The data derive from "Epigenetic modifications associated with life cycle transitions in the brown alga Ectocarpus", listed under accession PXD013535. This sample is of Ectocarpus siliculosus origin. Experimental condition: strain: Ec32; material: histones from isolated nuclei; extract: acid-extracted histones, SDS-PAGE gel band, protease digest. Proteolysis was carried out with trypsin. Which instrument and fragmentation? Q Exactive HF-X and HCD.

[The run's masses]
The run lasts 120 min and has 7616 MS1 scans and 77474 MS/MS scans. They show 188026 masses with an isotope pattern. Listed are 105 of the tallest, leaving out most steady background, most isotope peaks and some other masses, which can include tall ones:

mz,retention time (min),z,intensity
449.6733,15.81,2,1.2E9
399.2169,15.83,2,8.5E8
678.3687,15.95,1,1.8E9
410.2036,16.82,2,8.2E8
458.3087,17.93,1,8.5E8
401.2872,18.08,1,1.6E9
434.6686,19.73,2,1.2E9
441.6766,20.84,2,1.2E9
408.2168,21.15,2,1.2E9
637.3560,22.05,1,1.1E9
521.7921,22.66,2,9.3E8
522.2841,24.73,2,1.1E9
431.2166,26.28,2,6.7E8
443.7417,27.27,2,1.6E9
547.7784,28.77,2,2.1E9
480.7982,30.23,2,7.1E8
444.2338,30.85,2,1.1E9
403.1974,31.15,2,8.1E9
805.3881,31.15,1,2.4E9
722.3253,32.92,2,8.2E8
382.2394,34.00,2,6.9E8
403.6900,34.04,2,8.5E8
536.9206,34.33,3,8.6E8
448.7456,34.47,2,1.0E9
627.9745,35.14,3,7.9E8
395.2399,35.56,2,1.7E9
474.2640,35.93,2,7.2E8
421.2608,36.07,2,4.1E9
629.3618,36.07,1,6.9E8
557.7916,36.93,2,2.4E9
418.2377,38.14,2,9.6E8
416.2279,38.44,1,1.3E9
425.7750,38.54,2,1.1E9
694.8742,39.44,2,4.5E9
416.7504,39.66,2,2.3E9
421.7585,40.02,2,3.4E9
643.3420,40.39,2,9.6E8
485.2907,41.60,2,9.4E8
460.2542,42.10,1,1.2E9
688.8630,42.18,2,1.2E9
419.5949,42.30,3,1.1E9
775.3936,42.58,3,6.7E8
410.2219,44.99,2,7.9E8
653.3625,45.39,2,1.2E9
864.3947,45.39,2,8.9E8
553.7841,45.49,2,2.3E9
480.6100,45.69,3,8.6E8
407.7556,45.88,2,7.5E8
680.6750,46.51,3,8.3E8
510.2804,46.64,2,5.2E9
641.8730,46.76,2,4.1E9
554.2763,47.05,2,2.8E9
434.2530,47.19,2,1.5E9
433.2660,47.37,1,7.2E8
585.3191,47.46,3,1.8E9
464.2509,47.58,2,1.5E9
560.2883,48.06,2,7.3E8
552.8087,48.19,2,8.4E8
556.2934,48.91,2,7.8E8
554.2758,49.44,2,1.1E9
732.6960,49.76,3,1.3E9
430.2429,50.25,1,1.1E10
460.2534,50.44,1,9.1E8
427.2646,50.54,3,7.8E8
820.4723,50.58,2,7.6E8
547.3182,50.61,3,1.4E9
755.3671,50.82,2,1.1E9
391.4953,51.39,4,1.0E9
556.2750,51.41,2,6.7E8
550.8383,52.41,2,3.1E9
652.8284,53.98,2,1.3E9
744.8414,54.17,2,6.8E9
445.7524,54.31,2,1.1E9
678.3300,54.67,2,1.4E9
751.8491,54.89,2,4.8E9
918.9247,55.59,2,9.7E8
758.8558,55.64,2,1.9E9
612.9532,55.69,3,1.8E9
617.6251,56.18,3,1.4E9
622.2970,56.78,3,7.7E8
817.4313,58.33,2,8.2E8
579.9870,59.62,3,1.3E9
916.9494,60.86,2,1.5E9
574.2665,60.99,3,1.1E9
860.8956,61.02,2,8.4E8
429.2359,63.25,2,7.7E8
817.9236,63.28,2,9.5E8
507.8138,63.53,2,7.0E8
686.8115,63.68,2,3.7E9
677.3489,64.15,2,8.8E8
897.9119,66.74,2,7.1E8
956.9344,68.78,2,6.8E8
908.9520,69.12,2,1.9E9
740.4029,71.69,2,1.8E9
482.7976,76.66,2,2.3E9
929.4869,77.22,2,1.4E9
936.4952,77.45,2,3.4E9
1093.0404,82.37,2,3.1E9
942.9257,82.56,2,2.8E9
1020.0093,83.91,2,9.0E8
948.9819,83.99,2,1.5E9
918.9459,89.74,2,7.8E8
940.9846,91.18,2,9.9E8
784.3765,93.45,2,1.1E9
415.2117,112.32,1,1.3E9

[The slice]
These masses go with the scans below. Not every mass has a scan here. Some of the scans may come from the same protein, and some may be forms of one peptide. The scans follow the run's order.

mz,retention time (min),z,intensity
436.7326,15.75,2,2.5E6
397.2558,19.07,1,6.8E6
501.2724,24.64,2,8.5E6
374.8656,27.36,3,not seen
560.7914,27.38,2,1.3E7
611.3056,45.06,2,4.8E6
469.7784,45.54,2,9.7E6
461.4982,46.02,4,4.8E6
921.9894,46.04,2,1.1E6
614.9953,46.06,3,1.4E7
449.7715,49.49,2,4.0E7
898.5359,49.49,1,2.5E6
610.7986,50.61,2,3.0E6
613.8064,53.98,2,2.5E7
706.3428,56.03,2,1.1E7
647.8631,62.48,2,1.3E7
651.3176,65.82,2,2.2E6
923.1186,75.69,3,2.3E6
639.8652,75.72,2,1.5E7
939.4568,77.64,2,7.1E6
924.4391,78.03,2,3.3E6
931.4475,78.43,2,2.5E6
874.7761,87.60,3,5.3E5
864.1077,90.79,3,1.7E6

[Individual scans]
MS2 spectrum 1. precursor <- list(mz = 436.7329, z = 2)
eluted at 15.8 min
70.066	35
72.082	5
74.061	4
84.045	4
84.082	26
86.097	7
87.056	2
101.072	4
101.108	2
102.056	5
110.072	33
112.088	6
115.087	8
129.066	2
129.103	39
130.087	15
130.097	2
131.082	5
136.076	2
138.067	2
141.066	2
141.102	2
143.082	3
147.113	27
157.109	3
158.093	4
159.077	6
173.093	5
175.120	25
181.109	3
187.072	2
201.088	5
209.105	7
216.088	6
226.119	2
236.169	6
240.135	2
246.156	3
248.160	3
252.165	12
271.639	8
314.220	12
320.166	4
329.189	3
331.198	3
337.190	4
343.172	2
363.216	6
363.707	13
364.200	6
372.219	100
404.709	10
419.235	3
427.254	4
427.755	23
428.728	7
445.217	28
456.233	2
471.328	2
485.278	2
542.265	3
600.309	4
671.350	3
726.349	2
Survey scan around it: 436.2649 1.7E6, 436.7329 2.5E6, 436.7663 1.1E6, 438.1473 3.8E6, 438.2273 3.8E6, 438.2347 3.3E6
Best candidate: RGSSGPPSK [high, 95%]
Protein: Uncharacterized protein (Esi_0139_0070, D7FK21)
Fragment matches:
70.07  immonium P
84.08  immonium K-NH3
101.11  immonium K
112.09  immonium R-NH3
129.10  y1-H2O
130.09  y1-NH3
147.11  y1
271.64  b6(2+)
320.17  b7(2+)
331.20  y3
445.22  b5
485.28  y5
542.27  b6
726.35  b8

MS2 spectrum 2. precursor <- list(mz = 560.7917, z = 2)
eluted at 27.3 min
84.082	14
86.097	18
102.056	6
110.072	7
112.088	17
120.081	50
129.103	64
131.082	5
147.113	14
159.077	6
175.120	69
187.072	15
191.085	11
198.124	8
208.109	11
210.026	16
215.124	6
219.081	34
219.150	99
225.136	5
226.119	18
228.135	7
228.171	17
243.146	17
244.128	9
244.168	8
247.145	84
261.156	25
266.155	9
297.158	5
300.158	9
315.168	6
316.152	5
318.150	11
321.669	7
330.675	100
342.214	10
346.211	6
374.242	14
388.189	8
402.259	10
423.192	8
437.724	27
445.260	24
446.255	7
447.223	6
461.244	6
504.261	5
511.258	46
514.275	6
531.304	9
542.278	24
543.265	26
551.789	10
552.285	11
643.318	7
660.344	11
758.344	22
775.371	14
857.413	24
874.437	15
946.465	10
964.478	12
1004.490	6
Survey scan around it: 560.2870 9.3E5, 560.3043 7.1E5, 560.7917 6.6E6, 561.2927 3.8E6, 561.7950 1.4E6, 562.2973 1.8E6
Best candidate: VFVDEEARR [very high, 99%]
Protein: Uncharacterized protein (Esi_0139_0070, D7FK21)
Fragment matches:
102.06  immonium E
112.09  immonium R-NH3
120.08  immonium F
175.12  y1
219.15  a2
247.15  b2
266.16  y4(2+)
321.67  y5-H2O(2+)
330.68  y5(2+)
346.21  b3
388.19  y6(2+)
402.26  y3
437.72  y7(2+)
461.24  b4
511.26  y8(2+)
514.28  y4-NH3
531.30  y4
551.79  prec-H2O(2+)
552.29  prec-NH3(2+)
643.32  y5-NH3
660.34  y5
758.34  y6-NH3
775.37  y6
857.41  y7-NH3
874.44  y7
946.47  b8
1004.49  y8-NH3

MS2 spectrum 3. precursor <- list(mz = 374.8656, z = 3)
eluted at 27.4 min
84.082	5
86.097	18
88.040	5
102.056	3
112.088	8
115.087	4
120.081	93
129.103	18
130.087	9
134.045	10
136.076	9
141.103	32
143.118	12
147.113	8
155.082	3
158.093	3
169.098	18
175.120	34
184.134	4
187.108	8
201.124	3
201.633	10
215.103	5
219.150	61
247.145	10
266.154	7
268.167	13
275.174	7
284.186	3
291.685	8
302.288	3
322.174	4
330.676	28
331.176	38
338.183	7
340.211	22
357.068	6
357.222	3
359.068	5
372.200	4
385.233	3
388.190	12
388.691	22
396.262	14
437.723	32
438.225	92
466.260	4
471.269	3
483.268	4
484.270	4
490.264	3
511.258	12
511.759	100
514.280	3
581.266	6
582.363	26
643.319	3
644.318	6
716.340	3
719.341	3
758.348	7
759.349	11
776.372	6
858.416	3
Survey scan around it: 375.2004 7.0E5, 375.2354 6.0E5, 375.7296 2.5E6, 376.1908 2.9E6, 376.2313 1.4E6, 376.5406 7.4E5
Best candidate: VFVDEEARR via the M+2 peak [very high, 99%]
Protein: Uncharacterized protein (Esi_0139_0070, D7FK21)
Fragment matches:
88.04  immonium D
102.06  immonium E
112.09  immonium R-NH3
120.08  immonium F
158.09  y1-NH3
175.12  y1
201.63  y3(2+)
219.15  a2
247.15  b2
266.15  y4(2+)
330.68  y5(2+)
331.18  y5(2+)+i
385.23  y3-NH3
388.19  y6(2+)
388.69  y6(2+)+i
437.72  y7(2+)
438.23  y7(2+)+i
511.26  y8(2+)
511.76  y8(2+)+i
643.32  y5-NH3
644.32  y5-NH3+i
758.35  y6-NH3
759.35  y6-NH3+i

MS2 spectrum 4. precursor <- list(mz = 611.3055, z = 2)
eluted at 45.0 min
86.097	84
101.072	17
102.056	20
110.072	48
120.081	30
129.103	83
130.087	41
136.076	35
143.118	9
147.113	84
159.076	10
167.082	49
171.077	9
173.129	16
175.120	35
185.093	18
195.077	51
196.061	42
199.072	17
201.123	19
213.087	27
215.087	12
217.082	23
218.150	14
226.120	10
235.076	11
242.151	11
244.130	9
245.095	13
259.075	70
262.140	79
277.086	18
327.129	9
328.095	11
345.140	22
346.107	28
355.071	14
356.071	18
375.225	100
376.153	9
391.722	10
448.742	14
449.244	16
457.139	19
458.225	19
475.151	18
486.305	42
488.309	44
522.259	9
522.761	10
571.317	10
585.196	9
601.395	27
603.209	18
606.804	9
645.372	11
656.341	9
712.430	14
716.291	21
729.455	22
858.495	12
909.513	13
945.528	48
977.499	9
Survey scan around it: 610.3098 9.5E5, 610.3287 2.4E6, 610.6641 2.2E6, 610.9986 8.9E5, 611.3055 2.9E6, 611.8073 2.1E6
Best candidate: EM(ox)SEQLILDK [very high, 99%]
Protein: Uncharacterized protein (Esi_0139_0070, D7FK21)
Fragment matches:
86.10  immonium L/I
101.07  immonium Q
102.06  a1
129.10  y1-H2O
130.09  y1-NH3
147.11  y1
199.07  internal-SE-H2O
213.09  b2-CH4SO
217.08  internal-SE
235.08  internal-M(ox)S
242.15  internal-QL
244.13  y2-H2O
259.08  b2-H2O
262.14  y2
277.09  b2
327.13  internal-SEQ-H2O
345.14  internal-SEQ
346.11  b3-H2O
375.23  y3
458.23  internal-SEQL
475.15  b4-H2O
488.31  y4
601.40  y5
603.21  b5-H2O
712.43  y6-NH3
716.29  b6-H2O
729.46  y6
858.50  y7
945.53  y8

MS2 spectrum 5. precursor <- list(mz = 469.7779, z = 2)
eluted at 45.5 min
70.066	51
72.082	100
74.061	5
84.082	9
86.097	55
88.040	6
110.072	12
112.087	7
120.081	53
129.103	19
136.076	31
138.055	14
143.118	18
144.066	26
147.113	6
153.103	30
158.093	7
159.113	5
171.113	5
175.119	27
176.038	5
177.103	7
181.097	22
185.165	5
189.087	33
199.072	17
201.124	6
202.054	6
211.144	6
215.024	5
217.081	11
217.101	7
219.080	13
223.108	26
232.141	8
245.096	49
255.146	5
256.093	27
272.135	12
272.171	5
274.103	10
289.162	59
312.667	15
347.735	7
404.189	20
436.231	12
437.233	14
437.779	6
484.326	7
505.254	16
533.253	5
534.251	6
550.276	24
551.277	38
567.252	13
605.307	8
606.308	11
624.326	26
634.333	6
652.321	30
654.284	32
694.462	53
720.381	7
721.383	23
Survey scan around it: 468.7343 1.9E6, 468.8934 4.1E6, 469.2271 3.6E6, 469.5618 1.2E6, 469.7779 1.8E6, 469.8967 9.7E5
Best candidate: PM(ox)PLIVPR [high, 90%]; alternatively P(ox)MPLIVPR [very low, 5%]
Same sequence; the site is what is uncertain.
Protein: Uncharacterized protein (Esi_0139_0070, D7FK21)
Fragment matches, assuming the first:
70.07  immonium P
72.08  immonium V
86.10  immonium L/I
112.09  immonium R-NH3
158.09  y1-NH3
175.12  y1
181.10  b2-CH4SO
217.10  a2
245.10  b2
255.15  y2-NH3
272.17  y2
347.74  y6(2+)
437.78  prec-CH4SO(2+)
484.33  y4
694.46  y6

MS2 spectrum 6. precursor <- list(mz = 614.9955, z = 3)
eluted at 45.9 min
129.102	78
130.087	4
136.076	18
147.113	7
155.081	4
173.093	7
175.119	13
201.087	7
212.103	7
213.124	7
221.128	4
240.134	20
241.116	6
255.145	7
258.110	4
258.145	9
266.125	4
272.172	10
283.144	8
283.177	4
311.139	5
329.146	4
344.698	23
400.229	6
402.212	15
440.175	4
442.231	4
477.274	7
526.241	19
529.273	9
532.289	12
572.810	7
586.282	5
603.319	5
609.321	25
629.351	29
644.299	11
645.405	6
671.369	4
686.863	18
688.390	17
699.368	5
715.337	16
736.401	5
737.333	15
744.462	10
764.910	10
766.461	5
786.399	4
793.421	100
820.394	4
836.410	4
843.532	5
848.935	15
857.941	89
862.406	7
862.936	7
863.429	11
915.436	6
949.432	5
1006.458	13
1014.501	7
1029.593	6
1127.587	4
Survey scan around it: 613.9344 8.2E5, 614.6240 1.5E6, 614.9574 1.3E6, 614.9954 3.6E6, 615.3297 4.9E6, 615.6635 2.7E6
Best candidate: KEGGVDIIVEDRPYPR [very high, 99%]
Protein: Uncharacterized protein (Esi_0139_0070, D7FK21)
Fragment matches:
136.08  immonium Y
175.12  y1
240.13  b2-H2O
241.12  b2-NH3
255.15  y2-NH3
258.15  b2
272.17  y2
329.15  internal-GGVD
344.70  y5(2+)
402.21  y6(2+)
532.29  y4
572.81  y9(2+)
586.28  b6
609.32  prec-NH3(3+)
629.35  y10(2+)
671.37  y5-NH3
686.86  y11(2+)
688.39  y5
699.37  b7
736.40  y12(2+)
764.91  y13(2+)
793.42  y14(2+)
848.94  y15-H2O(2+)
857.94  y15(2+)
915.44  y7-NH3
1014.50  y8-NH3
1127.59  y9-NH3

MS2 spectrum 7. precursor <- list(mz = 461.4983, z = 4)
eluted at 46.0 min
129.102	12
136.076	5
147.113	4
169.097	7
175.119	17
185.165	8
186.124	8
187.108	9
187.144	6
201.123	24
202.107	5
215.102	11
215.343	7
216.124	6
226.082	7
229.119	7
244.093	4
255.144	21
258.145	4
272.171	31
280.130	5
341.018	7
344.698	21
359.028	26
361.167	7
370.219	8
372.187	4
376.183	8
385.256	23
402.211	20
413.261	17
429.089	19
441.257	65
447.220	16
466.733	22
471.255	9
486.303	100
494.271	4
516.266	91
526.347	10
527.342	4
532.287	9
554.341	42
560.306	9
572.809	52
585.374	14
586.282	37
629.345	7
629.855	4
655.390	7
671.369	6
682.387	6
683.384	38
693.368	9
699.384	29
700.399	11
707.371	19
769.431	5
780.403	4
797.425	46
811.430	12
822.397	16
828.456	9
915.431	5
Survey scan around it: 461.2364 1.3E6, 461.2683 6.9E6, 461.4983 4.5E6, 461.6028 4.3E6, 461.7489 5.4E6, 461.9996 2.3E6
Same neutral mass as scan 6, at another charge and at about the same time. The peaks in common include that scan's b6, y1, y2, y4, y5(2+), y6(2+), y9(2+) and y10(2+).
Best candidate: KEGGVDIIVEDRPYPR [very high, 99%]
Protein: Uncharacterized protein (Esi_0139_0070, D7FK21)
Fragment matches:
136.08  immonium Y
175.12  y1
226.08  internal-EGG-H2O
244.09  internal-EGG
255.14  y2-NH3
258.15  b2
272.17  y2
344.70  y5(2+)
372.19  b4
402.21  y6(2+)
466.73  y7(2+)
471.26  b5
516.27  y8(2+)
532.29  y4
572.81  y9(2+)
586.28  b6
629.35  y10(2+)
915.43  y7-NH3
Looks chimeric with: RVNALENVTIPR, 3+, precursor 461.27. Ions: b3 370.22, y3 385.26, b4 441.26, y4 486.30, b5 554.34, y5 585.37, b6 683.38, b7 797.43, y7 828.46

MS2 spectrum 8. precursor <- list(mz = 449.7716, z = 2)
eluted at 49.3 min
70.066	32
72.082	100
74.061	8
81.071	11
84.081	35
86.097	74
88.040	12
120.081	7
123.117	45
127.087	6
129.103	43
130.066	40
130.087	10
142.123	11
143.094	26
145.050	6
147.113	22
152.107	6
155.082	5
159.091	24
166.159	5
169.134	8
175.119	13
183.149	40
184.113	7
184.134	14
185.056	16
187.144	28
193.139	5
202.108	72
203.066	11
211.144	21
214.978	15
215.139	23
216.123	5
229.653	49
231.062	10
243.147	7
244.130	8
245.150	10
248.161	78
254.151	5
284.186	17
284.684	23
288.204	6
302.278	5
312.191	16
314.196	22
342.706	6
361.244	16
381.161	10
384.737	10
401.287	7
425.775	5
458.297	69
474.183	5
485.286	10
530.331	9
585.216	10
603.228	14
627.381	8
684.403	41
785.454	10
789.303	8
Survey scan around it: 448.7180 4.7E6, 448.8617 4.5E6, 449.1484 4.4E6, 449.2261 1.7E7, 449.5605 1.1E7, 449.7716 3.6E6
Best candidate: LTGPELLR [very high, 99%]
Protein: Uncharacterized protein (Esi_0139_0070, D7FK21)
Fragment matches:
70.07  immonium P
74.06  immonium T
86.10  immonium L/I
175.12  y1
187.14  a2
215.14  b2
254.15  b3-H2O
288.20  y2
314.20  y5(2+)
342.71  y6(2+)
401.29  y3
530.33  y4
627.38  y5
684.40  y6
785.45  y7
Looks chimeric with: DDDKEWVPITK, 3+, precursor 449.23. Ions: y1 147.11, b2 231.06, y2 248.16, y3 361.24, y4 458.30, b4 474.18, b5 603.23, b6 789.30

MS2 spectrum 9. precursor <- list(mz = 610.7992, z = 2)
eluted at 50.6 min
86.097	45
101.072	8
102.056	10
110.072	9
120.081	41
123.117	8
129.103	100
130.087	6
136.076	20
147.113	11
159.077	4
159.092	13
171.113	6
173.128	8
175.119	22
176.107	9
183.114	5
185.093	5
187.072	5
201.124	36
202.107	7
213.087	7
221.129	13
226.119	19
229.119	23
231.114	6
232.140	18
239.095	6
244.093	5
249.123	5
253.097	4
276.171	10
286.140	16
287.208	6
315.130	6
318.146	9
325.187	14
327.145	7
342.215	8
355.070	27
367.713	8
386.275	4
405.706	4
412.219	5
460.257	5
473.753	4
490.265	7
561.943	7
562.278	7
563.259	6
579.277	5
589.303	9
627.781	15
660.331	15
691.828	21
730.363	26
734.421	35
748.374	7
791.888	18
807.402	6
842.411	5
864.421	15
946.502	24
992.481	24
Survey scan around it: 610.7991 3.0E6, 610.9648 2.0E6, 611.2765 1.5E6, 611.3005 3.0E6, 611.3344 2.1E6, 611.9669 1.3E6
Best candidate: VEGAGFAELDGR [very high, 99%]
Protein: Uncharacterized protein (Esi_0206_0057, D8LI99)
Fragment matches:
86.10  immonium L/I
102.06  immonium E
120.08  immonium F
175.12  y1
201.12  a2
229.12  b2
232.14  y2
286.14  b3
315.13  internal-EGAG
460.26  y4
660.33  y6
807.40  y7
864.42  y8
992.48  y10

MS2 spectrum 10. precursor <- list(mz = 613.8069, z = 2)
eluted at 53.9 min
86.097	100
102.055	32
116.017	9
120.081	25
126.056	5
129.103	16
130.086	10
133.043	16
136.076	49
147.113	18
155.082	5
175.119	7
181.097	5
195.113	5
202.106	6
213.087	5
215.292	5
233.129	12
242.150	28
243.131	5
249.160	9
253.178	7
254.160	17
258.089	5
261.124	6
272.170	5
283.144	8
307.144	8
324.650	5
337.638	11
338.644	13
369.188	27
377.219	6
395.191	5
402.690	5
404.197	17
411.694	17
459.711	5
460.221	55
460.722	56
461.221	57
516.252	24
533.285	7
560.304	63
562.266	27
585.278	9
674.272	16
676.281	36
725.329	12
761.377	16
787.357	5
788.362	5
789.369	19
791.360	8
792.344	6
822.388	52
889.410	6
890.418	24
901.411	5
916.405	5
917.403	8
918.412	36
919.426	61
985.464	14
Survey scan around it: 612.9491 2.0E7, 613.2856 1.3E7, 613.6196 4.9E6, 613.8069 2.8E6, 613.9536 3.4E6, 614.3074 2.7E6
Best candidate: AGLYFDPSQTK [high, 90%]
Protein: Uncharacterized protein (Esi_0139_0070, D7FK21)
Fragment matches:
86.10  immonium L/I
120.08  immonium F
129.10  y1-H2O
130.09  y1-NH3
136.08  immonium Y
147.11  y1
242.15  b3
560.30  y5
985.46  y8

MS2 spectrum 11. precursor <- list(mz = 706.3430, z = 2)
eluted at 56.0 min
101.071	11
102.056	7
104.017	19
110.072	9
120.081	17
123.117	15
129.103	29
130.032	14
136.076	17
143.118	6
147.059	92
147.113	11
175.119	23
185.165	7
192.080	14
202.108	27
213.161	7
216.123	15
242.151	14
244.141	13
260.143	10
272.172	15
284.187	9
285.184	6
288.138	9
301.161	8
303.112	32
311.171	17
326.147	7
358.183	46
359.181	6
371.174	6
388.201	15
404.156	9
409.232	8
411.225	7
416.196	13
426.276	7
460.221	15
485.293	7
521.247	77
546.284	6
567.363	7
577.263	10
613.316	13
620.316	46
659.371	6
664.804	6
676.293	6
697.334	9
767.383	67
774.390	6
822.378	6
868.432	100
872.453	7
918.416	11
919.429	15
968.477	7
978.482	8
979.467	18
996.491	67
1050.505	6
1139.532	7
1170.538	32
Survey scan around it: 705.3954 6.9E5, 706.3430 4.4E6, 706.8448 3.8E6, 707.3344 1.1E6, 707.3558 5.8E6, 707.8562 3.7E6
Best candidate: unidentified

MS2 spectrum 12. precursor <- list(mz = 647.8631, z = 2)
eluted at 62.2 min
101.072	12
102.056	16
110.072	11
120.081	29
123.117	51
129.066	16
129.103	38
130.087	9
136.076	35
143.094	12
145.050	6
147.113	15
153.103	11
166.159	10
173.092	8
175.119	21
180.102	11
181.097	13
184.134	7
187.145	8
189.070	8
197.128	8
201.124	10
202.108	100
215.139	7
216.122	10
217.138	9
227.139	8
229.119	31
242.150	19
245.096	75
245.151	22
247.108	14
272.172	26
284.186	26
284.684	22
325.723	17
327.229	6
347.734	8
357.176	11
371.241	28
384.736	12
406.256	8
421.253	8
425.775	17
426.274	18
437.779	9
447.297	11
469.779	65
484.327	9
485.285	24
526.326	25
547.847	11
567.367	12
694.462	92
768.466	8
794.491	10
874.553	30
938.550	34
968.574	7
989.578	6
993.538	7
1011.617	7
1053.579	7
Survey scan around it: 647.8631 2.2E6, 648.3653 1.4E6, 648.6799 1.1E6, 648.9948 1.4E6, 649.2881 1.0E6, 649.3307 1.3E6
Relative to scan 5, the neutral mass is about 356.17 Da heavier. Shared peaks include that scan's y1, y2, y4, y6 and y6(2+).
Best candidate: GAIDPM(ox)PLIVPR [very high, 99%]
Protein: Uncharacterized protein (Esi_0139_0070, D7FK21)
Fragment matches:
101.07  a2
129.07  b2
175.12  y1
242.15  b3
272.17  y2
347.73  y6(2+)
357.18  b4
371.24  y3
421.25  y7(2+)
437.78  y8-CH4SO(2+)
469.78  y8(2+)
484.33  y4
694.46  y6
874.55  y8-CH4SO
938.55  y8
989.58  y9-CH4SO
1053.58  y9

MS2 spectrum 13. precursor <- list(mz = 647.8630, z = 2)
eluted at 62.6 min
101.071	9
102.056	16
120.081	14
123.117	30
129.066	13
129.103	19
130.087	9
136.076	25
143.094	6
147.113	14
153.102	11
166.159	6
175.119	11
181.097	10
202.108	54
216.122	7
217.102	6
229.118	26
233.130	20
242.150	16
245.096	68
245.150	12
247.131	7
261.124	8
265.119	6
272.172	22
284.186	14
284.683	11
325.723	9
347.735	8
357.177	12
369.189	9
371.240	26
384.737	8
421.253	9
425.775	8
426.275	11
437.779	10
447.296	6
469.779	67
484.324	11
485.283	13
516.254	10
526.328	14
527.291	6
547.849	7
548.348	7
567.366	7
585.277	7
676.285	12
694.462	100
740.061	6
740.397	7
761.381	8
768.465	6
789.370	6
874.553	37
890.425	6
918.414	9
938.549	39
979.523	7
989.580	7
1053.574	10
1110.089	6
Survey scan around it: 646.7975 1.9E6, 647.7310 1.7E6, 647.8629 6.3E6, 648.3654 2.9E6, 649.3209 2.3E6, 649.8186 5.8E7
The same precursor as scan 12 and at about the same time. Recurring here: scan 12's y3, y4, y6, y6(2+), y7(2+), y8, y8(2+) and y9.
Best candidate: GAIDPM(ox)PLIVPR [very high, 99%]
Protein: Uncharacterized protein (Esi_0139_0070, D7FK21)
Fragment matches:
101.07  a2
129.07  b2
175.12  y1
242.15  b3
272.17  y2
347.74  y6(2+)
357.18  b4
371.24  y3
421.25  y7(2+)
437.78  y8-CH4SO(2+)
469.78  y8(2+)
484.32  y4
527.29  y9(2+)
694.46  y6
874.55  y8-CH4SO
938.55  y8
989.58  y9-CH4SO
1053.57  y9

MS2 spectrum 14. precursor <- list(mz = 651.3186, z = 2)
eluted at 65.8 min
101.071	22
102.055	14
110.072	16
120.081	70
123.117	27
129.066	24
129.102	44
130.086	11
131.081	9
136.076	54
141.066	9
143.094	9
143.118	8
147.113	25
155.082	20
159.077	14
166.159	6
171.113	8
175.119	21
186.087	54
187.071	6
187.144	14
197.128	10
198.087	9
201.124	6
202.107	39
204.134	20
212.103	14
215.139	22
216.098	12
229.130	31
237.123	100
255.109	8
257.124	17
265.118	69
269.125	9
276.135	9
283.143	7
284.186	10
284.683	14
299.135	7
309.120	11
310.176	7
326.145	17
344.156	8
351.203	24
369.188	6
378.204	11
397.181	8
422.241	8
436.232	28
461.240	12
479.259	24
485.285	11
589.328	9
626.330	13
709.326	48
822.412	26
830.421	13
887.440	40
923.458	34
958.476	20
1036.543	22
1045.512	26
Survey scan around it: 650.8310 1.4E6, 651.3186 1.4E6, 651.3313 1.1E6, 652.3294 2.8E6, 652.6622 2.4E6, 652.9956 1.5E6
Best candidate: GAGASAGGFFGAFGK [very high, 99%]
Protein: Mitochondrial import inner membrane translocase TIM14 homolog (Esi_0159_0032, D7FLD8)
Fragment matches:
101.07  a2
120.08  immonium F
129.07  b2
129.10  y1-H2O
130.09  y1-NH3
147.11  y1
186.09  b3
198.09  internal-GAS-H2O
204.13  y2
216.10  internal-GAS
229.13  a4
257.12  b4
276.14  internal-FGA
326.15  b5-H2O
344.16  b5
351.20  y3
397.18  b6-H2O
422.24  y4
479.26  y5
626.33  y6
830.42  y8
887.44  y9
958.48  y10
1045.51  y11

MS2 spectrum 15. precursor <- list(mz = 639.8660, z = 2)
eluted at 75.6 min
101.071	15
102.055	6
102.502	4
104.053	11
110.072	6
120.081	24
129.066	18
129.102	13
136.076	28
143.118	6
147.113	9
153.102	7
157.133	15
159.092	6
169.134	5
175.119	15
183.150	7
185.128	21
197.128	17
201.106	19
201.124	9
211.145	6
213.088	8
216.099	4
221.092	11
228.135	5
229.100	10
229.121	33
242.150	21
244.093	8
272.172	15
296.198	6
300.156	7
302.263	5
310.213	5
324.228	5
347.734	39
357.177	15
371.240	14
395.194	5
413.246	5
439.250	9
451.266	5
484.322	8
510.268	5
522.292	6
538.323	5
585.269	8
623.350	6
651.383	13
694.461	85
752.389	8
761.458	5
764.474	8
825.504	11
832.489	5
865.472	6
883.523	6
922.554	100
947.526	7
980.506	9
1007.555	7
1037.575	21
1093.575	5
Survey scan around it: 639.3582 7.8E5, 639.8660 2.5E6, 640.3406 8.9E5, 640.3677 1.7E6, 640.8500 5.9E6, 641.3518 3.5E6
Compared with scan 13, this peptide measures about 15.99 Da lighter. Recurring here: that scan's b3, b4, y1, y2, y3, y4, y6 and y6(2+). Moved by the same mass: that scan's y8 to 922.55, y9 to 1037.58.
Best candidate: GAIDPMPLIVPR [very high, 99%]
Protein: Uncharacterized protein (Esi_0139_0070, D7FK21)
Fragment matches:
101.07  a2
104.05  immonium M
129.07  b2
169.13  internal-VP-CO
175.12  y1
183.15  internal-PL-CO
197.13  internal-VP
201.11  internal-PM-CO
211.15  internal-PL
213.09  internal-DP
229.10  internal-PM
242.15  b3
272.17  y2
300.16  internal-AID
310.21  internal-IVP
324.23  internal-PLI
347.73  y6(2+)
357.18  b4
371.24  y3
484.32  y4
585.27  b6
694.46  y6
825.50  y7
922.55  y8
1007.56  b10
1037.58  y9
Looks chimeric with: LALDLEIATYR, 2+, precursor 639.36. Ions: b2 185.13, y4 510.27, y5 623.35, y6 752.39, y7 865.47, y8 980.51

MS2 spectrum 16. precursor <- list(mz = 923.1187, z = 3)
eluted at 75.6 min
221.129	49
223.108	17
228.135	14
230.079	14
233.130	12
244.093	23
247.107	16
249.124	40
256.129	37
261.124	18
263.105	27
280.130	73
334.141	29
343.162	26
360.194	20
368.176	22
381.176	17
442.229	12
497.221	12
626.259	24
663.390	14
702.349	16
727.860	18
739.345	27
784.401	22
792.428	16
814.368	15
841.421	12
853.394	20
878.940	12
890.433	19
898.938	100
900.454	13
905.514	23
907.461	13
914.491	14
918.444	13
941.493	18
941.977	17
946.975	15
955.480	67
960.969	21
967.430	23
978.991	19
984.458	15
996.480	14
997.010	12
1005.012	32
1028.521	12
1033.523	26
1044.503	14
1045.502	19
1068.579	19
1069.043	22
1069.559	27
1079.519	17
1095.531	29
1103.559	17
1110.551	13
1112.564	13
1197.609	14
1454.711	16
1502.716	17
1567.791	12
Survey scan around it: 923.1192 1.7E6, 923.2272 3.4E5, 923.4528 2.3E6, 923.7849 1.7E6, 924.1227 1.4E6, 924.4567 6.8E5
Best candidate: no reliable match

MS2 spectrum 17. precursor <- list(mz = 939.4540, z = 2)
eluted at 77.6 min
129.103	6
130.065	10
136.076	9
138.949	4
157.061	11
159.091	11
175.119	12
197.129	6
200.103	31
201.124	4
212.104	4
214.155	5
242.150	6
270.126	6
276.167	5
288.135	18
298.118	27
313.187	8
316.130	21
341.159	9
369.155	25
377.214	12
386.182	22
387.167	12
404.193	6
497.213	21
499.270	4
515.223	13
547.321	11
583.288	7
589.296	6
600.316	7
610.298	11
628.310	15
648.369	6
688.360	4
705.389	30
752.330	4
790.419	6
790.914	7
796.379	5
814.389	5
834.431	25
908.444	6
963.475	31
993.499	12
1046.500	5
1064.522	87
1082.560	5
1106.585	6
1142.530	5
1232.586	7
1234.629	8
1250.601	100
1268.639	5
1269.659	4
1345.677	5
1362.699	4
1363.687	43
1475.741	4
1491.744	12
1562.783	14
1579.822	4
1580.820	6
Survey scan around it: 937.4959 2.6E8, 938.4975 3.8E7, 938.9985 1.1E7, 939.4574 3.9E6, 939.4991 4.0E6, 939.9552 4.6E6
Best candidate: EWAQLWTEEGTGLTTR [very high, 99%]
Protein: Uncharacterized protein (Esi_0139_0070, D7FK21)
Fragment matches:
159.09  immonium W
175.12  y1
200.10  internal-AQ
214.16  internal-QL-CO
242.15  internal-QL
276.17  y2
288.14  a2
298.12  b2-H2O
313.19  internal-AQL
316.13  b2
369.16  b3-H2O
377.21  y3
386.18  internal-WAQ
387.17  b3
497.21  b4-H2O
499.27  internal-WAQL
515.22  b4
547.32  y5
600.32  a5
610.30  b5-H2O
628.31  b5
648.37  y6
688.36  y7-NH3
705.39  y7
796.38  b6-H2O
814.39  b6
834.43  y8
963.48  y9
1064.52  y10
1232.59  y11-H2O
1250.60  y11
1345.68  y12-H2O
1363.69  y12
1491.74  y13
1562.78  y14

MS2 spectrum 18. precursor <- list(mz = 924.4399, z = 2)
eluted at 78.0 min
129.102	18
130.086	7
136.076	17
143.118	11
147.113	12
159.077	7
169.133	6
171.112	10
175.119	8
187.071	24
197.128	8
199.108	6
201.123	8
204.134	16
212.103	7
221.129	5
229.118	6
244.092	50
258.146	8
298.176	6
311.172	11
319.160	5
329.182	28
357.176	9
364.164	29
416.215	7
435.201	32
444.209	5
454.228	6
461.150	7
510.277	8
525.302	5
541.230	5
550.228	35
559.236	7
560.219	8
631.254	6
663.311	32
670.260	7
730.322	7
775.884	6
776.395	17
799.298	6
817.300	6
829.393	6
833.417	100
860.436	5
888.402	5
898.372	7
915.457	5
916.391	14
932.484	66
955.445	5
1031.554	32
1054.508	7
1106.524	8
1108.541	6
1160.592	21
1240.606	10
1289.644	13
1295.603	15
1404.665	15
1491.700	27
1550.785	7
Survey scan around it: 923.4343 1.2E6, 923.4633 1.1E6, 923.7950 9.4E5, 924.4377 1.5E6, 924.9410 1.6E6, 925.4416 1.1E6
Best candidate: GEGLSDEEVVGLLDAC(cam)GK [very high, 99%]
Protein: Uncharacterized protein (Esi_0139_0070, D7FK21)
Fragment matches:
129.10  y1-H2O
130.09  y1-NH3
143.12  internal-GL-CO
147.11  y1
159.08  a2
171.11  internal-GL
187.07  b2
201.12  internal-LS
204.13  y2
229.12  internal-EV
244.09  b3
258.15  internal-GLS
329.18  a4
357.18  b4
364.16  y3
416.22  a5
435.20  y4
444.21  b5
461.15  internal-SDEE
541.23  b6-H2O
550.23  y5
559.24  b6
663.31  y6
776.40  y7
833.42  y8
898.37  b9-H2O
915.46  y9-NH3
916.39  b9
932.48  y9
1031.55  y10
1160.59  y11
1289.64  y12
1404.67  y13
1491.70  y14

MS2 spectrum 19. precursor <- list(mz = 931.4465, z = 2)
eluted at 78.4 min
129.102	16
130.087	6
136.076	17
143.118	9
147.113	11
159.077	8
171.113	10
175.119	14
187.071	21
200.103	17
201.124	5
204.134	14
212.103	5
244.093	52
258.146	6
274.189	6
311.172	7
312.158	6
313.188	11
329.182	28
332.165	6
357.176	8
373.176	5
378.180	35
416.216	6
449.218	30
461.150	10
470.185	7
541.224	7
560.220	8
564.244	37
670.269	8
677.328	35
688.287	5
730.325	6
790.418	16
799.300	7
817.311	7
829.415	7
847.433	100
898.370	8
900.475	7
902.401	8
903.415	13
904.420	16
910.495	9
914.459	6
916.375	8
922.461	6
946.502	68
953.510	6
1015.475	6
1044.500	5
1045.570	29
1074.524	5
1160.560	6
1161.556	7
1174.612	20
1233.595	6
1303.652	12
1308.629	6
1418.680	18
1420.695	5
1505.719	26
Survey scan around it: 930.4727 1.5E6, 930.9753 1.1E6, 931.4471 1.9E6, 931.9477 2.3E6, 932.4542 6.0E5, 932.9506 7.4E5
Compared with scan 18, the neutral mass is about 14.01 Da heavier. Shared peaks include scan 18's b2, b3, b4, y1 and y2. Shifted by that mass: that scan's y3 to 378.18, y4 to 449.22, y5 to 564.24, y6 to 677.33, y7 to 790.42.
Best candidate: GEGLSDEEVVGLLDAC(pam)GK [high, 90%]
Protein: Uncharacterized protein (Esi_0139_0070, D7FK21)
Fragment matches:
129.10  y1-H2O
130.09  y1-NH3
143.12  internal-GL-CO
147.11  y1
159.08  a2
171.11  internal-GL
187.07  b2
201.12  internal-LS
204.13  y2
244.09  b3
258.15  internal-GLS
329.18  a4
357.18  b4
378.18  y3
449.22  y4
461.15  internal-SDEE
541.22  b6-H2O
564.24  y5
670.27  b7-H2O
677.33  y6
790.42  y7
829.42  y8-H2O
847.43  y8
898.37  b9-H2O
946.50  y9
1045.57  y10
1174.61  y11
1303.65  y12
1418.68  y13
1505.72  y14

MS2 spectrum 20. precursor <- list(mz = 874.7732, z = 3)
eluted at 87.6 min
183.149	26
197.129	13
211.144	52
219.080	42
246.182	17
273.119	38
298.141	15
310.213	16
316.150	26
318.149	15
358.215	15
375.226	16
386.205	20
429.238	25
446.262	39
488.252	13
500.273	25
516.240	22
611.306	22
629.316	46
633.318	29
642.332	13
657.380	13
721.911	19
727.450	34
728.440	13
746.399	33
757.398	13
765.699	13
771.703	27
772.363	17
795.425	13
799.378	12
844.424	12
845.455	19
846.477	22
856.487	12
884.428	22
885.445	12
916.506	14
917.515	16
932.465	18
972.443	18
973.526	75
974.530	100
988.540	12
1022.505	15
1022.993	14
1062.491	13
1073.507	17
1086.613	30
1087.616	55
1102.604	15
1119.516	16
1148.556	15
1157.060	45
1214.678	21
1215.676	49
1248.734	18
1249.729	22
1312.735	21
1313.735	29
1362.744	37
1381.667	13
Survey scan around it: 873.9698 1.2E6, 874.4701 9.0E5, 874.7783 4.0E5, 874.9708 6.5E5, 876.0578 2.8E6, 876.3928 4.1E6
Best candidate: IPVPATFEGLSEGSGTFHAW(diox)AFLR [very low, 35%]; alternatively other [moderate, 65%]
Protein: Uncharacterized protein (Esi_0139_0070, D7FK21), if the peptide is right
Fragment matches:
183.15  a2
211.14  b2
310.21  b3
771.70  y21(3+)
795.43  y6
799.38  y14(2+)
884.43  y16(2+)
932.47  y7
1148.56  y21-NH3(2+)
1157.06  y21(2+)
1381.67  y12

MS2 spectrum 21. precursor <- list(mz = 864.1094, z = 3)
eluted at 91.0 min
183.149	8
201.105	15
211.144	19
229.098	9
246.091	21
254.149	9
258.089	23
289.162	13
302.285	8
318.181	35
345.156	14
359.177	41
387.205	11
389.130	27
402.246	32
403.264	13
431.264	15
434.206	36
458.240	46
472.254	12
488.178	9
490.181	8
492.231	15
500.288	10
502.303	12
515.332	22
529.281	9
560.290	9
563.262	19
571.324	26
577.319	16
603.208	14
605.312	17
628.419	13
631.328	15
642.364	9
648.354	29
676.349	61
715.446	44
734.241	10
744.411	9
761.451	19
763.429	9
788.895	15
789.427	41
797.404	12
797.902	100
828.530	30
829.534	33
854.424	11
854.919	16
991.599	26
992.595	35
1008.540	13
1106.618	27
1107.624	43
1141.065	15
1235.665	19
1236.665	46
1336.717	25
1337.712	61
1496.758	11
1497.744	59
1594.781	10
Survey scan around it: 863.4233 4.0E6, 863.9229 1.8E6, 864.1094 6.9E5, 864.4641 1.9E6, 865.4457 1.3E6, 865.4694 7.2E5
Best candidate: IPVPATFEGLSEGSGTFHAWAFLR [low, 60%]; alternatively PNFVLVSSASAERYHRLTEEER [very low, 5%]; alternatively other [very low, 35%]
Different peptides fit this precursor.
Protein: Uncharacterized protein (Esi_0139_0070, D7FK21), if the peptide is right
Fragment matches, assuming the first:
183.15  a2
211.14  b2
763.43  y6
1141.07  y21(2+)
Looks chimeric with: MPC(cam)TEDYLSLILNR, 2+, precursor 862.92. Ions: b2 229.10, y2 289.16, b3 389.13, y3 402.25, b4 490.18, y4 515.33, y5 628.42, y6 715.45, y7 828.53, y8 991.60, y9 1106.62, y10 1235.67, y11 1336.72

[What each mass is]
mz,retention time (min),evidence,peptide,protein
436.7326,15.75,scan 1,RGSSGPPSK,Uncharacterized protein (D7FK21)
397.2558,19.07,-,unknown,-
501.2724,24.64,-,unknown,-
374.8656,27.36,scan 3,VFVDEEARR via the M+2 peak,Uncharacterized protein (D7FK21)
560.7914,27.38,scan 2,VFVDEEARR,Uncharacterized protein (D7FK21)
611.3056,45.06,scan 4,EM(ox)SEQLILDK,Uncharacterized protein (D7FK21)
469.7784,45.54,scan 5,PM(ox)PLIVPR (site uncertain),Uncharacterized protein (D7FK21)
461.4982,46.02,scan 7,KEGGVDIIVEDRPYPR,Uncharacterized protein (D7FK21)
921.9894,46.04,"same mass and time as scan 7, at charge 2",KEGGVDIIVEDRPYPR,Uncharacterized protein (D7FK21)
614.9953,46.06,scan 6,KEGGVDIIVEDRPYPR,Uncharacterized protein (D7FK21)
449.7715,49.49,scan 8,LTGPELLR,Uncharacterized protein (D7FK21)
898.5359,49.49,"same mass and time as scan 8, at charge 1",LTGPELLR,Uncharacterized protein (D7FK21)
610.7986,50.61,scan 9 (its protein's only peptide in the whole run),VEGAGFAELDGR,Uncharacterized protein (D8LI99) (rests on one peptide)
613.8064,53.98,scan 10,AGLYFDPSQTK,Uncharacterized protein (D7FK21)
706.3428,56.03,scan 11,unknown,-
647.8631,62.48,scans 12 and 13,GAIDPM(ox)PLIVPR,Uncharacterized protein (D7FK21)
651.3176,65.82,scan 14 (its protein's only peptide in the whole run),GAGASAGGFFGAFGK,Mitochondrial import inner membrane translocase TIM14 homolog (D7FLD8) (rests on one peptide)
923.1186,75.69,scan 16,unknown,-
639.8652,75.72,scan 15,GAIDPMPLIVPR,Uncharacterized protein (D7FK21)
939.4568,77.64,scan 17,EWAQLWTEEGTGLTTR,Uncharacterized protein (D7FK21)
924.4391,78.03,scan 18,GEGLSDEEVVGLLDAC(cam)GK,Uncharacterized protein (D7FK21)
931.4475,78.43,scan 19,GEGLSDEEVVGLLDAC(pam)GK,Uncharacterized protein (D7FK21)
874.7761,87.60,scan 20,IPVPATFEGLSEGSGTFHAW(diox)AFLR (only a guess),"Uncharacterized protein (D7FK21), if the peptide is right"
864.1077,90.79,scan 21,IPVPATFEGLSEGSGTFHAWAFLR (uncertain),"Uncharacterized protein (D7FK21), if the peptide is right"

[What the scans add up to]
- Scans 1, 2, 3, 4, 5, 6, 7, 8, 10, 12, 13, 15, 17, 18 and 19: 10 peptides of Uncharacterized protein (Esi_0139_0070, D7FK21). These scans cover residues 258-275, 345-356, 452-459, 484-499, 502-521, 542-550, 557-572 and 588-597 of its 612 residues. Scans 20 and 21 may belong here too.